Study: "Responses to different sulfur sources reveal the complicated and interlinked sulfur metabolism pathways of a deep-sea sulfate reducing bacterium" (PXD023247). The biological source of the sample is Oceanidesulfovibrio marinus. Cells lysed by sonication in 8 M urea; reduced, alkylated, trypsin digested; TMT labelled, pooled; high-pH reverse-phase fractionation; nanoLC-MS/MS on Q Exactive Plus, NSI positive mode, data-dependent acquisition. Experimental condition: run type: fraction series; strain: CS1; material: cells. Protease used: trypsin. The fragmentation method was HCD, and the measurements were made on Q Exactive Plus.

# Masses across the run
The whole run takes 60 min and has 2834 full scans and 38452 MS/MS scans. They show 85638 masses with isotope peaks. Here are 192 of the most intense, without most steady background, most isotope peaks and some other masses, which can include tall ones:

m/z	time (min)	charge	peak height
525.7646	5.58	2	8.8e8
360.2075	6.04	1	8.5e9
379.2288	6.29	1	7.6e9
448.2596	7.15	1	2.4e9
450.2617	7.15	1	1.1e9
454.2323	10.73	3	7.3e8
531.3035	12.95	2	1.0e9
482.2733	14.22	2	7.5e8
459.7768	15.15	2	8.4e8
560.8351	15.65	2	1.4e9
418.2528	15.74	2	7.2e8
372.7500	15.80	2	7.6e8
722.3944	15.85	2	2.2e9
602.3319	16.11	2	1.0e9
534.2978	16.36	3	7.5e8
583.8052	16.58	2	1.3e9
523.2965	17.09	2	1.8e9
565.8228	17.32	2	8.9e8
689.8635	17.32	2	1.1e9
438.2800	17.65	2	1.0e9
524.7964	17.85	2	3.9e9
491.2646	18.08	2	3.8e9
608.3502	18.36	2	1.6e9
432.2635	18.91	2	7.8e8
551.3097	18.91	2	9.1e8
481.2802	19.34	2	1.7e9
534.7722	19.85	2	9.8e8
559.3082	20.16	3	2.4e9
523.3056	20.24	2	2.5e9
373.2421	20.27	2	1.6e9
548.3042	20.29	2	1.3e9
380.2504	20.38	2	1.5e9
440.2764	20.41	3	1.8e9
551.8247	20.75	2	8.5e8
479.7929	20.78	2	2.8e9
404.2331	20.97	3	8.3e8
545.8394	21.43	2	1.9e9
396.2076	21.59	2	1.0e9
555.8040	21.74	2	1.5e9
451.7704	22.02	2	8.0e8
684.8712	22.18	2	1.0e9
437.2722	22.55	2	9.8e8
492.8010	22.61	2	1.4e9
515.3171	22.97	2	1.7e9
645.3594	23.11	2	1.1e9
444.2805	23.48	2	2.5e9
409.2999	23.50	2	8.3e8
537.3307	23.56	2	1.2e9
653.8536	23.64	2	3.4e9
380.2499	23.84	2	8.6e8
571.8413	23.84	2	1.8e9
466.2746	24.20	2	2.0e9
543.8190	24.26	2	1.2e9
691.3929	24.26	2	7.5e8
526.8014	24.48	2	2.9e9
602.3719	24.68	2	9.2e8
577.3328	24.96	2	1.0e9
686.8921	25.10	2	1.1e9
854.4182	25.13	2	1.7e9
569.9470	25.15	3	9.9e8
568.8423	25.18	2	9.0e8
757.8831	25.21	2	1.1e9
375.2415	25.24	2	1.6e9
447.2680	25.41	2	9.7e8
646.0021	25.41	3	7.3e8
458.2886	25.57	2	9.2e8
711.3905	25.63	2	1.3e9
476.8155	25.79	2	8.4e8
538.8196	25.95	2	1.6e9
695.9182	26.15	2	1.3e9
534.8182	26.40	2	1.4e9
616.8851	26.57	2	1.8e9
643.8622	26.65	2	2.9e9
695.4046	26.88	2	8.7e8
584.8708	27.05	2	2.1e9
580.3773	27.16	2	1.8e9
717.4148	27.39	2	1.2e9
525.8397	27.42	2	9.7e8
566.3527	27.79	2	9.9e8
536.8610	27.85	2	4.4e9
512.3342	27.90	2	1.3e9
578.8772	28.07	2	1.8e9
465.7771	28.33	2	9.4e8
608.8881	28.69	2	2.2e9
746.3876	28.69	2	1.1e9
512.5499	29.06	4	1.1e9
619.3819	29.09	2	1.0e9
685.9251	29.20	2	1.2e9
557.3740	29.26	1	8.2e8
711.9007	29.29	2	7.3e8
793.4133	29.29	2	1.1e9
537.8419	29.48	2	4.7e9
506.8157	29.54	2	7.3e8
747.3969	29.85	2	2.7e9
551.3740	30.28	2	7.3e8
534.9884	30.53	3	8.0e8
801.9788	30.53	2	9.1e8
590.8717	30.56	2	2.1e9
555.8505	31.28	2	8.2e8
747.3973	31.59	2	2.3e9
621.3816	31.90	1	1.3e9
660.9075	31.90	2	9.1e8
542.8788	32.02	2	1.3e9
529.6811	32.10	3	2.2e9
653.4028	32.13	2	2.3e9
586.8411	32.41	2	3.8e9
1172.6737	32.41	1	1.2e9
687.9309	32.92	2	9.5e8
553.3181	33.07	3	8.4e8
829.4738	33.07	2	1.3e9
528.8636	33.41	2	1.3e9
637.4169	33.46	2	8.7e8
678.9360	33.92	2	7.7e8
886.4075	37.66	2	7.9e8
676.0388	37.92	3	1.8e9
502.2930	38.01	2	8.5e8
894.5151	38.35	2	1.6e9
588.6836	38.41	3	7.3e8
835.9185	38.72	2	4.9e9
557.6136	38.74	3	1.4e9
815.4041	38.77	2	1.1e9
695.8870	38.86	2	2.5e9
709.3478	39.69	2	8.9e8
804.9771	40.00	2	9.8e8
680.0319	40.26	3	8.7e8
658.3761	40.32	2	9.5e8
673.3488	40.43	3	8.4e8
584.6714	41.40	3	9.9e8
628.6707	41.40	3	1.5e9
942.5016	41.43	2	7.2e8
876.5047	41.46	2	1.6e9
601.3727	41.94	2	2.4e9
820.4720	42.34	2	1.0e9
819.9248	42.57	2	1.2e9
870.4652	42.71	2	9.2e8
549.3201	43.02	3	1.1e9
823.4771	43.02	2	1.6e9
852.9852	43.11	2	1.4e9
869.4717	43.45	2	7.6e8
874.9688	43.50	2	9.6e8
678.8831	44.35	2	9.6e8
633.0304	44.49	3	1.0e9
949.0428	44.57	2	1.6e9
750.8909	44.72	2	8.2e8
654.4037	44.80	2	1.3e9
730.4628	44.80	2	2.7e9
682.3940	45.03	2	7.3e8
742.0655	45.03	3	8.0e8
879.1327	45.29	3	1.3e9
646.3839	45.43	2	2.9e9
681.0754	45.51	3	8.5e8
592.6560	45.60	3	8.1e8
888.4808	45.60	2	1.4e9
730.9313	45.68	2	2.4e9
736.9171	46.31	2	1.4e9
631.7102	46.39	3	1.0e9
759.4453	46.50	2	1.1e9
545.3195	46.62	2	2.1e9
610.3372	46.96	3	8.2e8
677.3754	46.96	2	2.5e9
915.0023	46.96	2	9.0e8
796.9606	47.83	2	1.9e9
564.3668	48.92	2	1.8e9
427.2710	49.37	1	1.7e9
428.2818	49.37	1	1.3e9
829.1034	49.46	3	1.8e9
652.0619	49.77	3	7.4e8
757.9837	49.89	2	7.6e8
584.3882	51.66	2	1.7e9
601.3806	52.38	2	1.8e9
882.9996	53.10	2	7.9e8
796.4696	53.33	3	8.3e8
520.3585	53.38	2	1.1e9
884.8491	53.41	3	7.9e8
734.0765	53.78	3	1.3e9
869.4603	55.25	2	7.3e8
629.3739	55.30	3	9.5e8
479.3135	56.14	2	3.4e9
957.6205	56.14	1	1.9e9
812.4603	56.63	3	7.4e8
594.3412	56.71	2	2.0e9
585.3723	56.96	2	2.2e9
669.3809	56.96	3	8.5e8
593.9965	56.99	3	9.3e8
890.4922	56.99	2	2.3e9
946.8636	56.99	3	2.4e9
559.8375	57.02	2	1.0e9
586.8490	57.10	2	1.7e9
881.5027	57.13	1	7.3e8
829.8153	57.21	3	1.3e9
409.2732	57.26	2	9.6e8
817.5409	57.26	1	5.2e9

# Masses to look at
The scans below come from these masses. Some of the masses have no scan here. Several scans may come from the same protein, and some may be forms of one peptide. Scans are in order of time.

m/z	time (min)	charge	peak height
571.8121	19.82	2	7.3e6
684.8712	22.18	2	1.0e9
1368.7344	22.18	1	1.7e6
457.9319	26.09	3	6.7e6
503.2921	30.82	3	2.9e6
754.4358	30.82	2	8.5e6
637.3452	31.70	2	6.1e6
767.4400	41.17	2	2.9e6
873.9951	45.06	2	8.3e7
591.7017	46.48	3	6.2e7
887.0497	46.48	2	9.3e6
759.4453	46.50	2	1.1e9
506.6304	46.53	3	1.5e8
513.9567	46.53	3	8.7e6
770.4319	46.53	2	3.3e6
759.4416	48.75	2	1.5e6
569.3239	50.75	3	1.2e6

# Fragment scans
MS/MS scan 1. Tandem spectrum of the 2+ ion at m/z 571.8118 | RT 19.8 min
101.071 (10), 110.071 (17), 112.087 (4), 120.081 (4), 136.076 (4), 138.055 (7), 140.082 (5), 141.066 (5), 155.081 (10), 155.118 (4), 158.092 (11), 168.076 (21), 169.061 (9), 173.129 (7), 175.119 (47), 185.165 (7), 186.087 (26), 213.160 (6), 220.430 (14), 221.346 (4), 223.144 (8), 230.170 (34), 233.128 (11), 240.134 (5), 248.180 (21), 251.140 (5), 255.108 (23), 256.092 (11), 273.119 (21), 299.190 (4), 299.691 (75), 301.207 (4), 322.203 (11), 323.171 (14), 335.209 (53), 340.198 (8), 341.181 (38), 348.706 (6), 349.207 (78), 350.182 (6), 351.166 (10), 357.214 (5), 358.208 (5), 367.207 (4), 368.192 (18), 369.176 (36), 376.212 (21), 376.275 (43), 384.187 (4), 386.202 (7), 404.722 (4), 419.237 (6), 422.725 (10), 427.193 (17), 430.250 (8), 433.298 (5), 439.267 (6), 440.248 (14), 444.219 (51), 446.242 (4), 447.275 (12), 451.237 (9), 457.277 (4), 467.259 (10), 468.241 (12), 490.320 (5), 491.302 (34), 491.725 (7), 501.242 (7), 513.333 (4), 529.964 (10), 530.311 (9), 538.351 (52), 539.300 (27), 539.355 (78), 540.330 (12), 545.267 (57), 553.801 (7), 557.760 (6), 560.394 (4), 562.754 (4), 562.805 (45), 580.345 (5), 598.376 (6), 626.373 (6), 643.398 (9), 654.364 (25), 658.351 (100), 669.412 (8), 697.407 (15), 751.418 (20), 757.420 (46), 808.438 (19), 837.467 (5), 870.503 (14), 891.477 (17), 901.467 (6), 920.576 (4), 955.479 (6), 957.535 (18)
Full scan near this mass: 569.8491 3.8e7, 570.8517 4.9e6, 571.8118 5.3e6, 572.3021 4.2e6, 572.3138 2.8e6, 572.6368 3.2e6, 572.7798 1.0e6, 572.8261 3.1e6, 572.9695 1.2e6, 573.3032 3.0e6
Rank 1: QGSLVITPGDR, probability 99%
Source protein: Phosphate acetyltransferase (E8L03_10970, A0ABX6NIH9)
Explained peaks: 101.071 a1+; 112.087 immonium R-NH3; 158.092 a2+; 168.076 b2-H2O+; 169.061 b2-NH3+; 175.119 y1+; 186.087 b2+; 255.108 b3-H2O+; 256.092 b3-NH3+; 273.119 b3+; 357.214 int. GSLV; 358.208 a4+; 368.192 b4-H2O+; 369.176 b4-NH3+; 386.202 b4+; 427.193 y4-NH3+; 444.219 y4+; 467.259 b5-H2O+; 468.241 b5-NH3+; 545.267 y5+; 562.805 precursor-H2O++; 580.345 b6-H2O+; 658.351 y6+; 757.420 y7+; 870.503 y8+; 957.535 y9+

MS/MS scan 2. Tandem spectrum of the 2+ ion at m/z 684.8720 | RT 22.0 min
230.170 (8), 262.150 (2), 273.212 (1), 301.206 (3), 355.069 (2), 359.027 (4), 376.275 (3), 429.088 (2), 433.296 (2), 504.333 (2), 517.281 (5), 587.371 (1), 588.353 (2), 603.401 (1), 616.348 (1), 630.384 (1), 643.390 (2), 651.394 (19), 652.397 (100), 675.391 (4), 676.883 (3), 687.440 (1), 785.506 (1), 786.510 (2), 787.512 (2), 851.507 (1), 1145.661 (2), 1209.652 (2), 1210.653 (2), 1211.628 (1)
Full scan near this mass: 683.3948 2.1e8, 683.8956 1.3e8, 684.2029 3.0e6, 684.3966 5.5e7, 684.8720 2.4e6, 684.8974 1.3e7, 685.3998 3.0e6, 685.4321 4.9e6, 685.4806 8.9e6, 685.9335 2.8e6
Rank 1: (tmt)-SLYVTANESR, probability 60%
Source protein: Phosphate acetyltransferase (E8L03_10970, A0ABX6NIH9), if the peptide is right
Explained peaks: 230.170 tag ion; 262.150 y2+
Probably co-isolated: (tmt)-ATDVM(ox)VAGK(tmt)/2 at m/z 683.39, with 376.275 y1+; 433.296 y2+; 504.333 y3+; 517.281 b3+; 603.401 y4+; 616.348 b4+

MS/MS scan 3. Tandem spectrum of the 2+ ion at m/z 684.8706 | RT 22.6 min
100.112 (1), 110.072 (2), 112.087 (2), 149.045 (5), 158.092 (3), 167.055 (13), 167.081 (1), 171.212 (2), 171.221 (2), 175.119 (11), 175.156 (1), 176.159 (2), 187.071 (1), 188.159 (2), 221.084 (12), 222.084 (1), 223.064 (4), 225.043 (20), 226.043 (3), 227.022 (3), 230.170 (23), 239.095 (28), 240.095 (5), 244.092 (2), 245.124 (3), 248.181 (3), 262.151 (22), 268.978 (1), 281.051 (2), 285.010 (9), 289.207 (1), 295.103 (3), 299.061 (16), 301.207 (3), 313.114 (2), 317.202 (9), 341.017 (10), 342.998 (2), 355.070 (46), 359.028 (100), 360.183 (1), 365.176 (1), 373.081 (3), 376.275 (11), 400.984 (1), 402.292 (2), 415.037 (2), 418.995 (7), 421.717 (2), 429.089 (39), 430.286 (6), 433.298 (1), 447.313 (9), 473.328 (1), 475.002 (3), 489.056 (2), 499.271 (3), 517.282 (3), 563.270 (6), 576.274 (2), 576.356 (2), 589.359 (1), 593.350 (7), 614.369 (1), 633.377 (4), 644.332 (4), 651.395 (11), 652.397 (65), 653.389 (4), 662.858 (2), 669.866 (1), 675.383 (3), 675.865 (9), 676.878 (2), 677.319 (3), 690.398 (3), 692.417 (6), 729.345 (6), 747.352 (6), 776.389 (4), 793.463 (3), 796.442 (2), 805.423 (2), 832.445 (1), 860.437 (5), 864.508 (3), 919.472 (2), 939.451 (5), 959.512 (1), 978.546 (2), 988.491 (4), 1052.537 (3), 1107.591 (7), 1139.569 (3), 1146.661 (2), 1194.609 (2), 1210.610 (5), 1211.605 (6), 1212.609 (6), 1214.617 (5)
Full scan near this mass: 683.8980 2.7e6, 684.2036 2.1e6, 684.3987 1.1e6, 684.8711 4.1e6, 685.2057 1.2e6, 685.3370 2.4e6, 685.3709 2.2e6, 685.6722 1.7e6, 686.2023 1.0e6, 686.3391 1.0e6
Rank 1: (tmt)-SLYVTANESR, probability 99%
Source protein: Phosphate acetyltransferase (E8L03_10970, A0ABX6NIH9)
Explained peaks: 112.087 immonium R-NH3; 158.092 y1-NH3+; 175.119 y1+; 230.170 tag ion; 245.124 y2-NH3+; 262.151 y2+; 289.207 a1+; 317.202 b1+; 402.292 a2+; 430.286 b2+; 576.274 y5+; 593.350 b3+; 675.865 precursor-H2O++; 677.319 y6+; 692.417 b4+; 776.389 y7+; 793.463 b5+; 864.508 b6+; 939.451 y8+; 978.546 b7+; 1052.537 y9+; 1107.591 b8+; 1194.609 b9+

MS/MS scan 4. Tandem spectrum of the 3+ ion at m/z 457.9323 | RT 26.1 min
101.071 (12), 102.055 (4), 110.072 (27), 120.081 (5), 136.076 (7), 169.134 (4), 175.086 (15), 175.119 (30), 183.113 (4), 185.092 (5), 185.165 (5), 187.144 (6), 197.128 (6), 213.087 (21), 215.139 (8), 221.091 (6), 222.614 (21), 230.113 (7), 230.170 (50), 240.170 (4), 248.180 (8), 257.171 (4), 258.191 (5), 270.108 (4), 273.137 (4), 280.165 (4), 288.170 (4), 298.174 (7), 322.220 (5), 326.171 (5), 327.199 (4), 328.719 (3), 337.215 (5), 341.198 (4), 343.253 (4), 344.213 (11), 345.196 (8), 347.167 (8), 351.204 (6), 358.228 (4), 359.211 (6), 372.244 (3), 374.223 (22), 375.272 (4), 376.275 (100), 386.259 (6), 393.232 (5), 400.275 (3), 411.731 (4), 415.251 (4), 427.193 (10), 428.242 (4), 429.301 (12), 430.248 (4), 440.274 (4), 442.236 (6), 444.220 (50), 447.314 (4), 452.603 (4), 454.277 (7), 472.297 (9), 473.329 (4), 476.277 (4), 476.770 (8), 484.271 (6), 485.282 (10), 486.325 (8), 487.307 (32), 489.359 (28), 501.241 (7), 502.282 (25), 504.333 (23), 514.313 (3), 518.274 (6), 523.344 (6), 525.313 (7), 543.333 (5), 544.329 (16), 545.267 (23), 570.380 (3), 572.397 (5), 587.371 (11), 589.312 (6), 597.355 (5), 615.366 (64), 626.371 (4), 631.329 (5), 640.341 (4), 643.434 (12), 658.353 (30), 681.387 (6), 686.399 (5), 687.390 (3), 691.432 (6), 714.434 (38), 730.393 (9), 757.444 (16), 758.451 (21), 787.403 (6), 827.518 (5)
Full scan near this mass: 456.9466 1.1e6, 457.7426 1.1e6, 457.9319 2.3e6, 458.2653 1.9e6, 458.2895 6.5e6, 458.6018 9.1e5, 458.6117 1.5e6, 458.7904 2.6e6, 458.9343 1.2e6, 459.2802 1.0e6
Against scan 1, this peptide measures about 229.17 Da heavier. Recurring here: that scan's y1+, y4+, y5+ and y6+. Shifted by that mass: that scan's b2+ to 415.251, b3+ to 502.282, b4+ to 615.366.
Rank 1: (tmt)-QGSLVITPGDR, probability 99%
Source protein: Phosphate acetyltransferase (E8L03_10970, A0ABX6NIH9)
Explained peaks: 101.071 immonium Q; 175.119 y1+; 222.614 y4++; 230.170 tag ion; 270.108 int. PGD; 273.137 y5++; 347.167 y3+; 358.228 b1+; 415.251 b2+; 427.193 y4-NH3+; 444.220 y4+; 484.271 b3-H2O+; 502.282 b3+; 545.267 y5+; 587.371 a4+; 597.355 b4-H2O+; 615.366 b4+; 640.341 y6-H2O+; 658.353 y6+; 714.434 b5+; 827.518 b6+

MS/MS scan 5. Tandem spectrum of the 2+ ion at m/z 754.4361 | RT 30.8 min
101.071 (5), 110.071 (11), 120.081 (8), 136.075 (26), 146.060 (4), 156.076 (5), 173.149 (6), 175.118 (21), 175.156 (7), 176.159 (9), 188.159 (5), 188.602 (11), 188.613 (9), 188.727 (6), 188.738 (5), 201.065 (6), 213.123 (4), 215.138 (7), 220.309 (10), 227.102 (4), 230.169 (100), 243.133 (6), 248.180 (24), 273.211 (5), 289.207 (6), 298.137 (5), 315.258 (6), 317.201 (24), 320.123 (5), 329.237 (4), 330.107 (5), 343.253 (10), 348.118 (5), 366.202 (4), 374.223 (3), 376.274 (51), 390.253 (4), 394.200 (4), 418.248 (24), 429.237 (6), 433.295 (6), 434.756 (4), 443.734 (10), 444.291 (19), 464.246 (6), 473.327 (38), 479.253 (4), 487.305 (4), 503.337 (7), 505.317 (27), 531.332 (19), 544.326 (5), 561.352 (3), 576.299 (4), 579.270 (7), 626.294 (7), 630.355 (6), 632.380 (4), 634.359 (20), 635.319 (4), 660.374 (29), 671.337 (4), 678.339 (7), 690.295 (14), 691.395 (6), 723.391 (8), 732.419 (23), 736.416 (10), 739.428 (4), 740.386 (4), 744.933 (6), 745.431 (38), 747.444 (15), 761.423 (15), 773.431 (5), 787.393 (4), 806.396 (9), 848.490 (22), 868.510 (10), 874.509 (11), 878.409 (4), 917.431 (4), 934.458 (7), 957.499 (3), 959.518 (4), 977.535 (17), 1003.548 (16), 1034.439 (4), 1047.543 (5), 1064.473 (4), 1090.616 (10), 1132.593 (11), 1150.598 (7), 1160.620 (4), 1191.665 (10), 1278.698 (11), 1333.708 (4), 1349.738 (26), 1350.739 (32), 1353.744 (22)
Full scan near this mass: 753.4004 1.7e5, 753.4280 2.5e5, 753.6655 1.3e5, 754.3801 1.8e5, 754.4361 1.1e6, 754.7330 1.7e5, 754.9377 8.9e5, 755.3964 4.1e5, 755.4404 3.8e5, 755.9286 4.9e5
Rank 1: (tmt)-STIETLEEK(tmt), probability 99%
Source protein: Phosphate acetyltransferase (E8L03_10970, A0ABX6NIH9)
Explained peaks: 230.169 tag ion; 289.207 a1+; 317.201 b1+; 374.223 y4++; 376.274 y1+; 390.253 a2+; 418.248 b2+; 487.305 y2-H2O+; 503.337 a3+; 505.317 y2+; 531.332 b3+; 632.380 a4+; 634.359 y3+; 660.374 b4+; 745.431 precursor-H2O++; 747.444 y4+; 761.423 b5+; 848.490 y5+; 874.509 b6+; 959.518 y6-H2O+; 977.535 y6+; 1003.548 b7+; 1090.616 y7+; 1132.593 b8+; 1191.665 y8+

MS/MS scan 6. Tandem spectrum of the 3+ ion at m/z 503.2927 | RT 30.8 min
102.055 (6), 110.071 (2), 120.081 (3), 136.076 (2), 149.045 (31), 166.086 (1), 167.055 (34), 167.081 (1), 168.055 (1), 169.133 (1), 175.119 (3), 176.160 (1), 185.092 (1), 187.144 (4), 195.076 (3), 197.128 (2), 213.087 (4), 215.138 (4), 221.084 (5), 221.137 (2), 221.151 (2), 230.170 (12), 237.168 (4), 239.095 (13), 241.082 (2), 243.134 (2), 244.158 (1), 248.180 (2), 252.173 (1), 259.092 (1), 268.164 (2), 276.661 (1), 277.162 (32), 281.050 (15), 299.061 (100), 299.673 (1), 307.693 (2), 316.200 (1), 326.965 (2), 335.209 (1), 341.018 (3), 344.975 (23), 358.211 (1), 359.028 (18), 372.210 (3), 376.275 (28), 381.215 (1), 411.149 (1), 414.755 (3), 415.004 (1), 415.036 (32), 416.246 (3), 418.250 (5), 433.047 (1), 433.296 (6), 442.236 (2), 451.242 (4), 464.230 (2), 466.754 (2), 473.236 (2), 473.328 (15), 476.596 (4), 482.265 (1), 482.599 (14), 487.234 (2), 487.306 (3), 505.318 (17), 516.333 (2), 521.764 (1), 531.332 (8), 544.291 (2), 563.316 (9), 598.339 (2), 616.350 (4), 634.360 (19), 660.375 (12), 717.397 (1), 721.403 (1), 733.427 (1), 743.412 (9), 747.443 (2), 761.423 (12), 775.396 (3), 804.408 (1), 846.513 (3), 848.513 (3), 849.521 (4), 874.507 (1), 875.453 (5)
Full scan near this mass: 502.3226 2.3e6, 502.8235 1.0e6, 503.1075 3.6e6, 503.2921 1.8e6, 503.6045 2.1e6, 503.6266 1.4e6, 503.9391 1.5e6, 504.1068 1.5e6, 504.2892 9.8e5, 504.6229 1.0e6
Same neutral mass as scan 5, in a different charge state and at about the same time. Shared peaks include that scan's b3+, b4+, b5+, b6+, y1+, y2+, y3+ and y4+.
Rank 1: (tmt)-STIETLEEK(tmt), probability 99%
Source protein: Phosphate acetyltransferase (E8L03_10970, A0ABX6NIH9)
Explained peaks: 102.055 immonium E; 230.170 tag ion; 244.158 y2-H2O++; 376.275 y1+; 418.250 b2+; 487.306 y2-H2O+; 505.318 y2+; 531.332 b3+; 616.350 y3-H2O+; 634.360 y3+; 660.375 b4+; 733.427 a5+; 743.412 b5-H2O+; 747.443 y4+; 761.423 b5+; 846.513 a6+; 874.507 b6+

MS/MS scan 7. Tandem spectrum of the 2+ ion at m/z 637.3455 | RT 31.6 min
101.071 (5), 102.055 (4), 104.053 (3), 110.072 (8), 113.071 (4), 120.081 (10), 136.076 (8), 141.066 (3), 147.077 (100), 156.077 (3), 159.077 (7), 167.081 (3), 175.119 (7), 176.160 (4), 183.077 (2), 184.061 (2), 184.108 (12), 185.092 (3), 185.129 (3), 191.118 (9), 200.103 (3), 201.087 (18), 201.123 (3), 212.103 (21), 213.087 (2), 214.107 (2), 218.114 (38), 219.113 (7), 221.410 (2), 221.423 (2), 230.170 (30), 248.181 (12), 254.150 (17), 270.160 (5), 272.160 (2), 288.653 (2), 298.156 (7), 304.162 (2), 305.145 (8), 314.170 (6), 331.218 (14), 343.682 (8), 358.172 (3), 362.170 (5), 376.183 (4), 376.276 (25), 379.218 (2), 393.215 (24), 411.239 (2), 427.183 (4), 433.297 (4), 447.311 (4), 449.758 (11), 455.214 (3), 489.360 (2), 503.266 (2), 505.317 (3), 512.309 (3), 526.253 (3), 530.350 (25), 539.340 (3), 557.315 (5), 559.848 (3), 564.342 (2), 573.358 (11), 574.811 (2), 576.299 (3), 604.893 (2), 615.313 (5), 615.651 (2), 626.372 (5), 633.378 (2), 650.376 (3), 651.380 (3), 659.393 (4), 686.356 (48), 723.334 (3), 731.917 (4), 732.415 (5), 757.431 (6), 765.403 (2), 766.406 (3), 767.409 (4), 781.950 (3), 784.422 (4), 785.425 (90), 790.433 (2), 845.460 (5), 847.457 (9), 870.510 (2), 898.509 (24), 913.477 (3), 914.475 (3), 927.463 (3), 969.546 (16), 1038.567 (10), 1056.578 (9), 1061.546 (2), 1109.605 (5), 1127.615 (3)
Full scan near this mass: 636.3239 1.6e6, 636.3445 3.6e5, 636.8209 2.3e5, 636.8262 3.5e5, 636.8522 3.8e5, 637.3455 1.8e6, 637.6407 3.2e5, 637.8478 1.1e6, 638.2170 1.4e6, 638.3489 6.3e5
Rank 1: (tmt)-TPEEVIASAQ, probability 99%
Source protein: Phosphate acetyltransferase (E8L03_10970, A0ABX6NIH9)
Explained peaks: 101.071 immonium Q; 102.055 immonium E; 141.066 int. AS-H2O; 147.077 y1+; 159.077 int. AS; 185.129 int. IA; 200.103 y2-H2O+; 201.087 y2-NH3+; 218.114 y2+; 230.170 tag ion; 254.150 int. IAS-H2O; 272.160 int. IAS; 305.145 y3+; 331.218 b1+; 358.172 y4-H2O+; 376.183 y4+; 455.214 int. PEEV; 557.315 b3+; 686.356 b4+; 757.431 a5+; 767.409 b5-H2O+; 785.425 b5+; 870.510 a6+; 898.509 b6+; 969.546 b7+; 1038.567 b8-H2O+; 1056.578 b8+; 1109.605 b9-H2O+; 1127.615 b9+

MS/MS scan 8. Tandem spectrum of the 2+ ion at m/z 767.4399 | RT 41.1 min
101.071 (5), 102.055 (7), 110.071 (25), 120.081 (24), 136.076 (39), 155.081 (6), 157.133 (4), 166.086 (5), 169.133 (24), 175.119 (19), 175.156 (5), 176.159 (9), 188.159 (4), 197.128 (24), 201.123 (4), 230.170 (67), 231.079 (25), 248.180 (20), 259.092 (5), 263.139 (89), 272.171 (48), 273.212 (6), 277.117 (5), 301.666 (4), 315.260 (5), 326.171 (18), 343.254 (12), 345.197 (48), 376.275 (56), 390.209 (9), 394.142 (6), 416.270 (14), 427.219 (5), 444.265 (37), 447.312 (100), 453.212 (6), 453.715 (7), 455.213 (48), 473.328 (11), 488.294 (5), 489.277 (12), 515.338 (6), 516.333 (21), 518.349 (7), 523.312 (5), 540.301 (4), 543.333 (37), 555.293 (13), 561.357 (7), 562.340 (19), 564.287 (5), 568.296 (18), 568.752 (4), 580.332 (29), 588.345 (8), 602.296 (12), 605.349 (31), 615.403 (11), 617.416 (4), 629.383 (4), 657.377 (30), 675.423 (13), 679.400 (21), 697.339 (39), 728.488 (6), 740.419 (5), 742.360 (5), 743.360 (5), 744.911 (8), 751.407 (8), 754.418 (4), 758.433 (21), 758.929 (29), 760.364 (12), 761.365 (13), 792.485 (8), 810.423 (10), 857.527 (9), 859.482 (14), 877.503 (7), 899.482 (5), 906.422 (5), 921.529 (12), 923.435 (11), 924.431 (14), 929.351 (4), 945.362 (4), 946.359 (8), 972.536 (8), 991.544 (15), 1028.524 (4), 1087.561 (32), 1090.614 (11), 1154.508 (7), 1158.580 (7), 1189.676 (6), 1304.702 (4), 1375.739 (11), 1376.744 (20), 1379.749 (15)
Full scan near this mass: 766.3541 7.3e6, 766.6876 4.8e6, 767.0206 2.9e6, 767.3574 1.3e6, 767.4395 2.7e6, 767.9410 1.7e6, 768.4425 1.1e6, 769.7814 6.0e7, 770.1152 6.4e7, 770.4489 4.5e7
Rank 1: (tmt)-DVVNW(ox)LDAK(tmt), probability 90%
Source protein: Phosphate acetyltransferase (E8L03_10970, A0ABX6NIH9)
Explained peaks: 230.170 tag ion; 345.197 b1+; 376.275 y1+; 416.270 a2+; 444.265 b2+; 447.312 y2+; 515.338 a3+; 543.333 b3+; 562.340 y3+; 629.383 a4+; 657.377 b4+; 675.423 y4+; 758.433 precursor-H2O++; 758.929 precursor-NH3++; 859.482 y5-H2O+; 877.503 y5+; 972.536 b6+; 991.544 y6+; 1087.561 b7+; 1090.614 y7+; 1189.676 y8+

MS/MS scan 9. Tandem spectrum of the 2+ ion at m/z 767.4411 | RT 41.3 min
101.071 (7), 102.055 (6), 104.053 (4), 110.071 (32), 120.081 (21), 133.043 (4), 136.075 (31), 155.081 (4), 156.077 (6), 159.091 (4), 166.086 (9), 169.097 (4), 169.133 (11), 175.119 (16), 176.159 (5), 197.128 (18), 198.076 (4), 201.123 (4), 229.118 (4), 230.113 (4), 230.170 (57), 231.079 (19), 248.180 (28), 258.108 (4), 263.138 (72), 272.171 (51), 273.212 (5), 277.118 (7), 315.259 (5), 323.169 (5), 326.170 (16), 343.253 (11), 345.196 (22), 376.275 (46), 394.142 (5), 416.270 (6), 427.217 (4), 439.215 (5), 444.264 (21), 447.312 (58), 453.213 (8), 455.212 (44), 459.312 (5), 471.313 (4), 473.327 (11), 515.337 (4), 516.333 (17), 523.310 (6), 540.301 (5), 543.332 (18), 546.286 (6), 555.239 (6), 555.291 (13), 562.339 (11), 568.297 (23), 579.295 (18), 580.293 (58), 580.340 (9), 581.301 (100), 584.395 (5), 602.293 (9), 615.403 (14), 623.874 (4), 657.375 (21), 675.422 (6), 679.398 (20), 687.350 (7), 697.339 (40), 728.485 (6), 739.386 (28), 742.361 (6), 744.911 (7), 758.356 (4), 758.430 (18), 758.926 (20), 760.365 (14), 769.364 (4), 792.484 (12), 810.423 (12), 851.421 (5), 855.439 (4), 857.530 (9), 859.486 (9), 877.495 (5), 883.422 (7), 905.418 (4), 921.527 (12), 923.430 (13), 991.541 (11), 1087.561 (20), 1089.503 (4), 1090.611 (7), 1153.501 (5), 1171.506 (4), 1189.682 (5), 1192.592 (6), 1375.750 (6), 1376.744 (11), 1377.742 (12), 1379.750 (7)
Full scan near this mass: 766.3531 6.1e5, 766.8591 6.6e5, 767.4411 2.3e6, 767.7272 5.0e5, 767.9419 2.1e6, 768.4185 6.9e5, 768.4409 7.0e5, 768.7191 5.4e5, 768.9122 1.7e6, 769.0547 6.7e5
The same precursor as scan 8 and at about the same time. The peaks in common include that scan's y1+, y2+, y3+, y4+, y5+, y6+, y7+ and y8+.
Rank 1: (tmt)-DVVNW(ox)LDAK(tmt), probability 90%
Source protein: Phosphate acetyltransferase (E8L03_10970, A0ABX6NIH9)
Explained peaks: 159.091 immonium W; 230.170 tag ion; 345.196 b1+; 376.275 y1+; 416.270 a2+; 444.264 b2+; 447.312 y2+; 515.337 a3+; 543.332 b3+; 562.339 y3+; 657.375 b4+; 675.422 y4+; 758.430 precursor-H2O++; 758.926 precursor-NH3++; 859.486 y5-H2O+; 877.495 y5+; 991.541 y6+; 1087.561 b7+; 1090.611 y7+; 1189.682 y8+

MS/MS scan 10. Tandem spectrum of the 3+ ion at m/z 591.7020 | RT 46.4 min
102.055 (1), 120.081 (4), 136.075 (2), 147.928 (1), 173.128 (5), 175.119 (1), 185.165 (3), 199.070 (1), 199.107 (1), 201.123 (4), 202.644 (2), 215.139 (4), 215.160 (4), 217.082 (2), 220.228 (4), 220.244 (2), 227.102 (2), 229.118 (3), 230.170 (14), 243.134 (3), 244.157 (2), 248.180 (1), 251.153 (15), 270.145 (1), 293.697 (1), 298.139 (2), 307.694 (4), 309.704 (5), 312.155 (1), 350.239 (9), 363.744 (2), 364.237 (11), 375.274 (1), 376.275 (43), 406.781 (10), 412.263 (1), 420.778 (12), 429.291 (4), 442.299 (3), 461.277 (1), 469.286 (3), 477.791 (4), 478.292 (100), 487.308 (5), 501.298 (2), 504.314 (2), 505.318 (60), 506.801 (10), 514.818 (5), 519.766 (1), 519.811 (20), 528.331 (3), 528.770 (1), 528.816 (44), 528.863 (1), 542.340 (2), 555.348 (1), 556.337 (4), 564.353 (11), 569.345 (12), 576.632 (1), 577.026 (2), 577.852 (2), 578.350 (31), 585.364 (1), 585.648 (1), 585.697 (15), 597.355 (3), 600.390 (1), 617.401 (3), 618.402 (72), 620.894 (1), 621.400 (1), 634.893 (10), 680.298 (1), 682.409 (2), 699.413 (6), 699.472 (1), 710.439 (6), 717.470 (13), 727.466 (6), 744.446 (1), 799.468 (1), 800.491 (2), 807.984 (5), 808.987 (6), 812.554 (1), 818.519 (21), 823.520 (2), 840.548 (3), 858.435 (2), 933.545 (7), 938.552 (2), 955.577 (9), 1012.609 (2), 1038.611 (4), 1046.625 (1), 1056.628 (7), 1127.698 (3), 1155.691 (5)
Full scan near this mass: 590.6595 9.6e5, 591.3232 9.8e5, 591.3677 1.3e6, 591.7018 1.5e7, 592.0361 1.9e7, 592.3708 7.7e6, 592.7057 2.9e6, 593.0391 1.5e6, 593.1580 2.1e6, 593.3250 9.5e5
Rank 1: (tmt)-RDLLIDTVLEK(tmt), probability 99%
Source protein: Phosphate acetyltransferase (E8L03_10970, A0ABX6NIH9)
Explained peaks: 102.055 immonium E; 173.128 int. TV-CO; 199.070 int. DT-H2O; 201.123 int. TV; 215.139 int. LE-CO; 217.082 int. DT; 229.118 int. DL; 230.170 tag ion; 243.134 int. LE; 244.157 y2-H2O++; 251.153 b2++; 307.694 b3++; 309.704 y3++; 364.237 b4++; 376.275 y1+; 412.263 b5-NH3++; 420.778 b5++; 469.286 b6-H2O++; 478.292 b6++; 487.308 y2-H2O+; 501.298 b2+; 505.318 y2+; 514.818 y7-H2O++; 519.811 b7-H2O++; 528.816 b7++; 569.345 b8-H2O++; 578.350 b8++; 585.697 precursor-H2O+++; 597.355 b3-NH3+; 600.390 y3-H2O+; 618.402 y3+; 634.893 b9++; 699.413 b10++; 699.472 a4+; 710.439 b4-NH3+; 717.470 y4+; 727.466 b4+; 812.554 a5+; 818.519 y5+; 823.520 b5-NH3+; 840.548 b5+; 933.545 y6+; 938.552 b6-NH3+; 955.577 b6+; 1038.611 b7-H2O+; 1046.625 y7+; 1056.628 b7+; 1127.698 a8+; 1155.691 b8+

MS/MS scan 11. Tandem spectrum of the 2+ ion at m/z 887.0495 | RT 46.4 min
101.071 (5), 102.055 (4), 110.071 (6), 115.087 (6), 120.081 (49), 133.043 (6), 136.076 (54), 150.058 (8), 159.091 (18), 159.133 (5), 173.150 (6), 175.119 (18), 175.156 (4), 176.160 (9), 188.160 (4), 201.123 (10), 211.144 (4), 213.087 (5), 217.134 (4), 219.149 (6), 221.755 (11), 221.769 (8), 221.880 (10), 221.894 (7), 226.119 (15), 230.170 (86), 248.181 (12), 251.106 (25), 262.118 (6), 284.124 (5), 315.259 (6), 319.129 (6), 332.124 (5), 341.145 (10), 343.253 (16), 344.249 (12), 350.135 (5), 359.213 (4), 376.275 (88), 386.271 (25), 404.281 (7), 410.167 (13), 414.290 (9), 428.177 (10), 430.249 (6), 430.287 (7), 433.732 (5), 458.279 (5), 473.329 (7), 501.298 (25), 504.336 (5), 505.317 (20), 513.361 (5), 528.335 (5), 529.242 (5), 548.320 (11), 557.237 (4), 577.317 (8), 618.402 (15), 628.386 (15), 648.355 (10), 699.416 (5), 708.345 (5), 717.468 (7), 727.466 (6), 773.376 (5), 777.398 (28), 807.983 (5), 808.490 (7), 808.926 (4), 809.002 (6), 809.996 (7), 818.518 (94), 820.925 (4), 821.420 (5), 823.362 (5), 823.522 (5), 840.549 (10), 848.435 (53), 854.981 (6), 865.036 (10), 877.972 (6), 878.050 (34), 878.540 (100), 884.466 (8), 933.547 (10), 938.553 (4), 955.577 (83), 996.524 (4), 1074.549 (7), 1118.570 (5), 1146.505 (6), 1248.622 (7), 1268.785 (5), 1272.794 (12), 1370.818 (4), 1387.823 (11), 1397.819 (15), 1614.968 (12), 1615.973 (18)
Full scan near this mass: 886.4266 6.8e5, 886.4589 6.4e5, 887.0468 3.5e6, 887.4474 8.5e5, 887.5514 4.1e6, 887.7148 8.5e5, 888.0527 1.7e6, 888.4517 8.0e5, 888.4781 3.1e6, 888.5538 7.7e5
Same neutral mass as scan 10, in a different charge state and at about the same time. Shared peaks include scan 10's b6+, b10++, y1+, y2+, y3+, y4+, y5+ and y6+.
Rank 1: (tmt)-RDLLIDTVLEK(tmt), probability 99%
Source protein: Phosphate acetyltransferase (E8L03_10970, A0ABX6NIH9)
Explained peaks: 102.055 immonium E; 201.123 int. TV; 230.170 tag ion; 376.275 y1+; 386.271 b1+; 501.298 b2+; 505.317 y2+; 618.402 y3+; 628.386 y9-NH3++; 699.416 b10++; 717.468 y4+; 727.466 b4+; 818.518 y5+; 823.522 b5-NH3+; 840.549 b5+; 878.050 precursor-H2O++; 878.540 precursor-NH3++; 933.547 y6+; 938.553 b6-NH3+; 955.577 b6+; 1268.785 b9+; 1272.794 y9+; 1387.823 y10+; 1397.819 b10+

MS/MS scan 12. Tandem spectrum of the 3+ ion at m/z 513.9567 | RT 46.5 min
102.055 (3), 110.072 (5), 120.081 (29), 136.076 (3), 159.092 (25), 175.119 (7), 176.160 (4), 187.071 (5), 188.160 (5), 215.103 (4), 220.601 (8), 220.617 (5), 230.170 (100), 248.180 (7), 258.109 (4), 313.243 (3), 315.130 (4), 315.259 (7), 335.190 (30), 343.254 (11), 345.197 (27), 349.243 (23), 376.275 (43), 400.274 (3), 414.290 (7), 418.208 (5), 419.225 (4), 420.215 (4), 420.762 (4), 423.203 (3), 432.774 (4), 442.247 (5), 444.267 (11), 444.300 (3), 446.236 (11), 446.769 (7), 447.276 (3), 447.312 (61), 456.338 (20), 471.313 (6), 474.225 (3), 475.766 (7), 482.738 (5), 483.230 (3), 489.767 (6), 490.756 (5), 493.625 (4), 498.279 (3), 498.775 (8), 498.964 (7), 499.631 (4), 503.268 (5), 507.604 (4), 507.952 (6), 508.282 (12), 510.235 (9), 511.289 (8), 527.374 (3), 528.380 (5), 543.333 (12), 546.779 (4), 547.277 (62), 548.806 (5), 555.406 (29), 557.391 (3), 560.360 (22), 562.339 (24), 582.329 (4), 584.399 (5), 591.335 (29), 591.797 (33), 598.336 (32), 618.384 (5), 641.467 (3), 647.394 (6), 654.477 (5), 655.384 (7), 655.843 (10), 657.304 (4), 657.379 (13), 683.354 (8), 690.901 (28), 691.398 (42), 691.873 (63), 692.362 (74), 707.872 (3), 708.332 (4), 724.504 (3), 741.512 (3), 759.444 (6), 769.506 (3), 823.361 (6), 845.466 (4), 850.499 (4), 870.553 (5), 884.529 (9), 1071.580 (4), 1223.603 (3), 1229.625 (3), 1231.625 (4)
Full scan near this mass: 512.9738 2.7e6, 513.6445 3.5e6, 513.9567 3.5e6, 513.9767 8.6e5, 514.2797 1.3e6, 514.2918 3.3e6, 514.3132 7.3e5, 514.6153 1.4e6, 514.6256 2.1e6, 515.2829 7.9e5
Against scan 9, the neutral mass is about 5.98 Da heavier. Recurring here: that scan's b1+, b2+, b3+, b4+, y1+ and y2+.
Rank 1: (tmt)-DVVNWLDAK(tmt) and a sodium ion in place of a proton (+21.982 Da), position not fixed by the fragments, probability 90%
Source protein: Phosphate acetyltransferase (E8L03_10970, A0ABX6NIH9)
Explained peaks: 159.092 immonium W; 230.170 tag ion; 345.197 b1+; 376.275 y1+; 442.247 y5++; 444.267 b2+; 447.312 y2+; 490.756 y6-NH3++; 507.952 precursor-H2O+++; 508.282 precursor-NH3+++; 543.333 b3+; 548.806 y7++; 598.336 y8++; 657.379 b4+

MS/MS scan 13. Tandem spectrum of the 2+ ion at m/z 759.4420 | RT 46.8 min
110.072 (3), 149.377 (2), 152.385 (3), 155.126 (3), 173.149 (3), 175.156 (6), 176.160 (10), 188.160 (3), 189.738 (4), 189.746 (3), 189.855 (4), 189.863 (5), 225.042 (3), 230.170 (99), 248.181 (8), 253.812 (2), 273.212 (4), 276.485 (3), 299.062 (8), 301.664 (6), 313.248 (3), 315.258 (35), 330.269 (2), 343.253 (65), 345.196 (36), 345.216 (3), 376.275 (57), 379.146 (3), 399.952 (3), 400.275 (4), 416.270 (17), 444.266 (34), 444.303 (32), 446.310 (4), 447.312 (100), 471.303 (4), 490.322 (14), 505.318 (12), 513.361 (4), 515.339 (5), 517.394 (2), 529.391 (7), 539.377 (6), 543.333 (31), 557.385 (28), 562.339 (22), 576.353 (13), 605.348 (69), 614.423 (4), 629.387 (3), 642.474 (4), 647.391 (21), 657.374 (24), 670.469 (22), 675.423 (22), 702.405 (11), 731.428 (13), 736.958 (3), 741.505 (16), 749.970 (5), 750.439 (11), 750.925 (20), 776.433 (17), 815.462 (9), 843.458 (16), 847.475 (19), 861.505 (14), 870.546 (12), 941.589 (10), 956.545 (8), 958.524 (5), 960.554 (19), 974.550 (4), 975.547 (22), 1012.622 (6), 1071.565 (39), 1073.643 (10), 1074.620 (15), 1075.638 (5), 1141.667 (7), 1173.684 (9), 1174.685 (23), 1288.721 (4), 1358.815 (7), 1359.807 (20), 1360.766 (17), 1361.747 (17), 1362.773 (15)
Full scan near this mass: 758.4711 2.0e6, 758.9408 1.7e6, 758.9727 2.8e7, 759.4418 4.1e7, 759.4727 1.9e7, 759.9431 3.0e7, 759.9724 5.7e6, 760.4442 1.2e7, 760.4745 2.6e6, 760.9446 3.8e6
Against scan 8, this peptide measures about 16.00 Da lighter. Shared peaks include scan 8's b1+, b2+, b3+, b4+, y1+, y2+, y3+ and y4+. Shifted by that mass: that scan's b6+ to 956.545, b7+ to 1071.565, y5+ to 861.505, y6+ to 975.547, y7+ to 1074.620.
Rank 1: (tmt)-DVVNWLDAK(tmt), probability 99%
Source protein: Phosphate acetyltransferase (E8L03_10970, A0ABX6NIH9)
Explained peaks: 230.170 tag ion; 345.196 b1+; 376.275 y1+; 416.270 a2+; 444.266 b2+; 447.312 y2+; 515.339 a3+; 543.333 b3+; 562.339 y3+; 657.374 b4+; 675.423 y4+; 750.439 precursor-H2O++; 750.925 precursor-NH3++; 815.462 a5+; 843.458 b5+; 861.505 y5+; 956.545 b6+; 958.524 y6-NH3+; 975.547 y6+; 1071.565 b7+; 1074.620 y7+; 1173.684 y8+
Probably co-isolated: (tmt)-ITILAEAAEK(tmt)/2 at m/z 758.97, with 444.303 b2+; 505.318 y2+; 557.385 b3+; 576.353 y3+; 647.391 y4+; 670.469 b4+; 741.505 b5+; 776.433 y5+; 847.475 y6+; 870.546 b6+; 941.589 b7+; 960.554 y7+; 1012.622 b8+; 1073.643 y8+; 1141.667 b9+; 1174.685 y9+

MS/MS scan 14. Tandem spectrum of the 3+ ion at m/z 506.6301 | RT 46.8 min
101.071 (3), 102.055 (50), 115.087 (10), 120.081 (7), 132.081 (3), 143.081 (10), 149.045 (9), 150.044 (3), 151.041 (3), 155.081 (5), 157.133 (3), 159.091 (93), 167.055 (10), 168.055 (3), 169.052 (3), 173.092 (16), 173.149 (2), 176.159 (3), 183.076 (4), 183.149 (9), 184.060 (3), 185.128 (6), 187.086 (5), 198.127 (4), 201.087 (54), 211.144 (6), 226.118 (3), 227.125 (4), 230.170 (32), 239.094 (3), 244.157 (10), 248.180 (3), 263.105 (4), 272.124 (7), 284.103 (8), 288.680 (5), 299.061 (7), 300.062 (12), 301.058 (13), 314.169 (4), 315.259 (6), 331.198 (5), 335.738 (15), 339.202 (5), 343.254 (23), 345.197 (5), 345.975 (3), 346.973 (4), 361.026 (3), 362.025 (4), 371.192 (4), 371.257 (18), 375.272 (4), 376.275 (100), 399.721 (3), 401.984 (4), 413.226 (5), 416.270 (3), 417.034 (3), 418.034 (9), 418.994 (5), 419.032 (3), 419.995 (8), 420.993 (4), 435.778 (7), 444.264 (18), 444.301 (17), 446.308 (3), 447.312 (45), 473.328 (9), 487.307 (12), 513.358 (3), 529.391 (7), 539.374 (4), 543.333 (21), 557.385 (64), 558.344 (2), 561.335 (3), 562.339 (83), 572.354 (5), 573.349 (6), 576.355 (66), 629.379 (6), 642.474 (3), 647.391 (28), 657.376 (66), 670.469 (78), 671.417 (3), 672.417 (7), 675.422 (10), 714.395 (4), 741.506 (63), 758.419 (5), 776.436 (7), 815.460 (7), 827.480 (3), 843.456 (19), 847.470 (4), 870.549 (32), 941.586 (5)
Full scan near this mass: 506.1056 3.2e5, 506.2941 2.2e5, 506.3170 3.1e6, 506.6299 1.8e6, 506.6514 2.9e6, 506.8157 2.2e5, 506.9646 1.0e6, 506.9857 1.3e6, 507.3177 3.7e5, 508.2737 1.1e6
The same neutral mass as scan 13, at another charge and at about the same time. Recurring here: scan 13's b2+, b3+, b4+, b5+, y1+, y2+, y3+ and y4+.
Rank 1: (tmt)-DVVNWLDAK(tmt), probability 99%
Source protein: Phosphate acetyltransferase (E8L03_10970, A0ABX6NIH9)
Explained peaks: 159.091 immonium W; 230.170 tag ion; 345.197 b1+; 376.275 y1+; 416.270 a2+; 444.264 b2+; 447.312 y2+; 543.333 b3+; 562.339 y3+; 629.379 a4+; 657.376 b4+; 675.422 y4+; 815.460 a5+; 843.456 b5+
Probably co-isolated: (tmt)-ITILAEAAEK(tmt)/3 at m/z 506.32, with 444.301 b2+; 557.385 b3+; 576.355 y3+; 647.391 y4+; 670.469 b4+; 741.506 b5+; 776.436 y5+; 847.470 y6+; 870.549 b6+; 941.586 b7+

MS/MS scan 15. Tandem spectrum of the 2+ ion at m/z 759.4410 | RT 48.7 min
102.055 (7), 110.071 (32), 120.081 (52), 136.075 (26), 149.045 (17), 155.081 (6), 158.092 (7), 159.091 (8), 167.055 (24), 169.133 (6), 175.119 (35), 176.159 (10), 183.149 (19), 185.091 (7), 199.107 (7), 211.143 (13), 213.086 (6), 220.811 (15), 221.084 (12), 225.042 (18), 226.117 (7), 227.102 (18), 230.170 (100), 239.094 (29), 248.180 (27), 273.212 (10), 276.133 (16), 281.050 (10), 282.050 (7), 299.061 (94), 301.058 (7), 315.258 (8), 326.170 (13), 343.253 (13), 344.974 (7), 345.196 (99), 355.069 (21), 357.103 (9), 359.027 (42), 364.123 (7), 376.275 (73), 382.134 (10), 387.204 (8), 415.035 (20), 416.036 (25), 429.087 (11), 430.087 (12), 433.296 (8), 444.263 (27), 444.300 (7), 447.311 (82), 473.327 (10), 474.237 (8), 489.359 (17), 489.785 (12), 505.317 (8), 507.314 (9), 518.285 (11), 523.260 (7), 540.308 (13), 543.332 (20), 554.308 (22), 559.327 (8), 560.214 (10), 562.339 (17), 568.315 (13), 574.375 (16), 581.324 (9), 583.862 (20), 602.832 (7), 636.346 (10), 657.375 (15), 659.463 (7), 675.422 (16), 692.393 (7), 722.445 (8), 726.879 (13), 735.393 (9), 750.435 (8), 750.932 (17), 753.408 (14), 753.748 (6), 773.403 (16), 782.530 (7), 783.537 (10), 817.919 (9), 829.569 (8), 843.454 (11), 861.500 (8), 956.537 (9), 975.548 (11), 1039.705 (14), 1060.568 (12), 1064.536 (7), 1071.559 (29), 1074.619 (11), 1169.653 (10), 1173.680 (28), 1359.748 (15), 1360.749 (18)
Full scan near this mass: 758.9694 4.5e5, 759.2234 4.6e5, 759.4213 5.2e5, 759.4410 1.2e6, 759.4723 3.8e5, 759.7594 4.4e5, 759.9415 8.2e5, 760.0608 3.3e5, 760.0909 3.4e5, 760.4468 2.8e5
The same neutral mass as scan 14, at another charge, but 2 min later. Shared peaks include that scan's b2+, b3+, b4+, b5+, y1+, y2+, y3+ and y4+.
Rank 1: (tmt)-DVVNWLDAK(tmt), probability 99%
Source protein: Phosphate acetyltransferase (E8L03_10970, A0ABX6NIH9)
Explained peaks: 159.091 immonium W; 230.170 tag ion; 345.196 b1+; 376.275 y1+; 444.263 b2+; 447.311 y2+; 543.332 b3+; 562.339 y3+; 657.375 b4+; 675.422 y4+; 750.435 precursor-H2O++; 750.932 precursor-NH3++; 843.454 b5+; 861.500 y5+; 956.537 b6+; 975.548 y6+; 1071.559 b7+; 1074.619 y7+; 1173.680 y8+

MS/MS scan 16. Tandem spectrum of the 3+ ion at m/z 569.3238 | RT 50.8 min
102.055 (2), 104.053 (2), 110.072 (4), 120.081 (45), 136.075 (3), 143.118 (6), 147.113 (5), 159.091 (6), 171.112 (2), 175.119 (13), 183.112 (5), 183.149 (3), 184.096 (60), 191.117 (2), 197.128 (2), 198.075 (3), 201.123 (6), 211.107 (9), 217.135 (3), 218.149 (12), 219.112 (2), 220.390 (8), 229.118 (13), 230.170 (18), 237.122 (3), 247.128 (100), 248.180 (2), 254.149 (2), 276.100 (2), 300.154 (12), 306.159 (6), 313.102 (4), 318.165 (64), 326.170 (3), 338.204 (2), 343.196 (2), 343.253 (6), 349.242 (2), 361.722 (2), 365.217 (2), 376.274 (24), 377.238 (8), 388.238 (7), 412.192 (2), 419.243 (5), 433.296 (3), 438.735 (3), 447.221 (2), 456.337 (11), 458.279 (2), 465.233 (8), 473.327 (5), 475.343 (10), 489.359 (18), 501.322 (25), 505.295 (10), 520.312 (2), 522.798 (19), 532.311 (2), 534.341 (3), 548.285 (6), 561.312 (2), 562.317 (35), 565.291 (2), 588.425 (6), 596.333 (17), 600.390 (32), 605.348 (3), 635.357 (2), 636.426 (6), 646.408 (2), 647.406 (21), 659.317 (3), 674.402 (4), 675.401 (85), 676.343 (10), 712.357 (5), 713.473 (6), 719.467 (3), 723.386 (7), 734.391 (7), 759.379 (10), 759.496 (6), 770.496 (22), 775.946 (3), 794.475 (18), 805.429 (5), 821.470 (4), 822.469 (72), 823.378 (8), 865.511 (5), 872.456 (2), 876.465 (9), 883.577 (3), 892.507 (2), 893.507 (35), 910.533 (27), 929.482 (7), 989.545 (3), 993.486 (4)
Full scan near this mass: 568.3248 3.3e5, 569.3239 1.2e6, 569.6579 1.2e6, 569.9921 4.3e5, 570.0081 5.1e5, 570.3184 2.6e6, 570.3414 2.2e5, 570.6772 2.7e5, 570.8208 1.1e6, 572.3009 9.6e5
Rank 1: (tmt)-SAIVLGIM(ox)QEIMR, probability 90%
Source protein: Phosphate acetyltransferase (E8L03_10970, A0ABX6NIH9)
Explained peaks: 102.055 immonium E; 104.053 immonium M; 175.119 y1+; 230.170 tag ion; 306.159 y2+; 388.238 b2+; 412.192 y6++; 419.243 y3+; 473.327 a3+; 501.322 b3+; 548.285 y4+; 600.390 b4+; 659.317 y5-NH3+; 676.343 y5+; 713.473 b5+; 759.379 y6-CH4SO+; 770.496 b6+; 823.378 y6+; 883.577 b7+; 929.482 y8-CH4SO+; 993.486 y8+

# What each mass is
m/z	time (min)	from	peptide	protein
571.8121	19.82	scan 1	QGSLVITPGDR	Phosphate acetyltransferase (A0ABX6NIH9)
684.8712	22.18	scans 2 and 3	(tmt)-SLYVTANESR	Phosphate acetyltransferase (A0ABX6NIH9)
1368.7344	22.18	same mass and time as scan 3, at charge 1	(tmt)-SLYVTANESR	Phosphate acetyltransferase (A0ABX6NIH9)
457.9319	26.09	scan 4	(tmt)-QGSLVITPGDR	Phosphate acetyltransferase (A0ABX6NIH9)
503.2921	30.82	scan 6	(tmt)-STIETLEEK(tmt)	Phosphate acetyltransferase (A0ABX6NIH9)
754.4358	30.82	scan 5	(tmt)-STIETLEEK(tmt)	Phosphate acetyltransferase (A0ABX6NIH9)
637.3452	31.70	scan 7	(tmt)-TPEEVIASAQ	Phosphate acetyltransferase (A0ABX6NIH9)
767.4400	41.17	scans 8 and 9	(tmt)-DVVNW(ox)LDAK(tmt)	Phosphate acetyltransferase (A0ABX6NIH9)
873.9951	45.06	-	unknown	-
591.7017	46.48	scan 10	(tmt)-RDLLIDTVLEK(tmt)	Phosphate acetyltransferase (A0ABX6NIH9)
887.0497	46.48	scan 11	(tmt)-RDLLIDTVLEK(tmt)	Phosphate acetyltransferase (A0ABX6NIH9)
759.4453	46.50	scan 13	(tmt)-DVVNWLDAK(tmt)	Phosphate acetyltransferase (A0ABX6NIH9)
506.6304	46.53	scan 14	(tmt)-DVVNWLDAK(tmt)	Phosphate acetyltransferase (A0ABX6NIH9)
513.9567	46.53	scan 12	(tmt)-DVVNWLDAK(tmt) and a sodium ion in place of a proton (+21.982 Da), position not fixed by the fragments	Phosphate acetyltransferase (A0ABX6NIH9)
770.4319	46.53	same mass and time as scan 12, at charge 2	(tmt)-DVVNWLDAK(tmt) + a sodium ion in place of a proton (+21.982 Da) (site open)	Phosphate acetyltransferase (A0ABX6NIH9)
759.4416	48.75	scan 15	(tmt)-DVVNWLDAK(tmt)	Phosphate acetyltransferase (A0ABX6NIH9)
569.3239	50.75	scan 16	(tmt)-SAIVLGIM(ox)QEIMR	Phosphate acetyltransferase (A0ABX6NIH9)

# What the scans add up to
- Scans 1, 3, 4, 5, 6, 7, 8, 9, 10, 11, 12, 13, 14, 15 and 16: 7 peptides of Phosphate acetyltransferase (E8L03_10970, A0ABX6NIH9). These scans cover residues 4-13, 17-29, 88-98, 149-167, 219-227 and 258-268 of its 704 residues. Scan 2 may belong here too.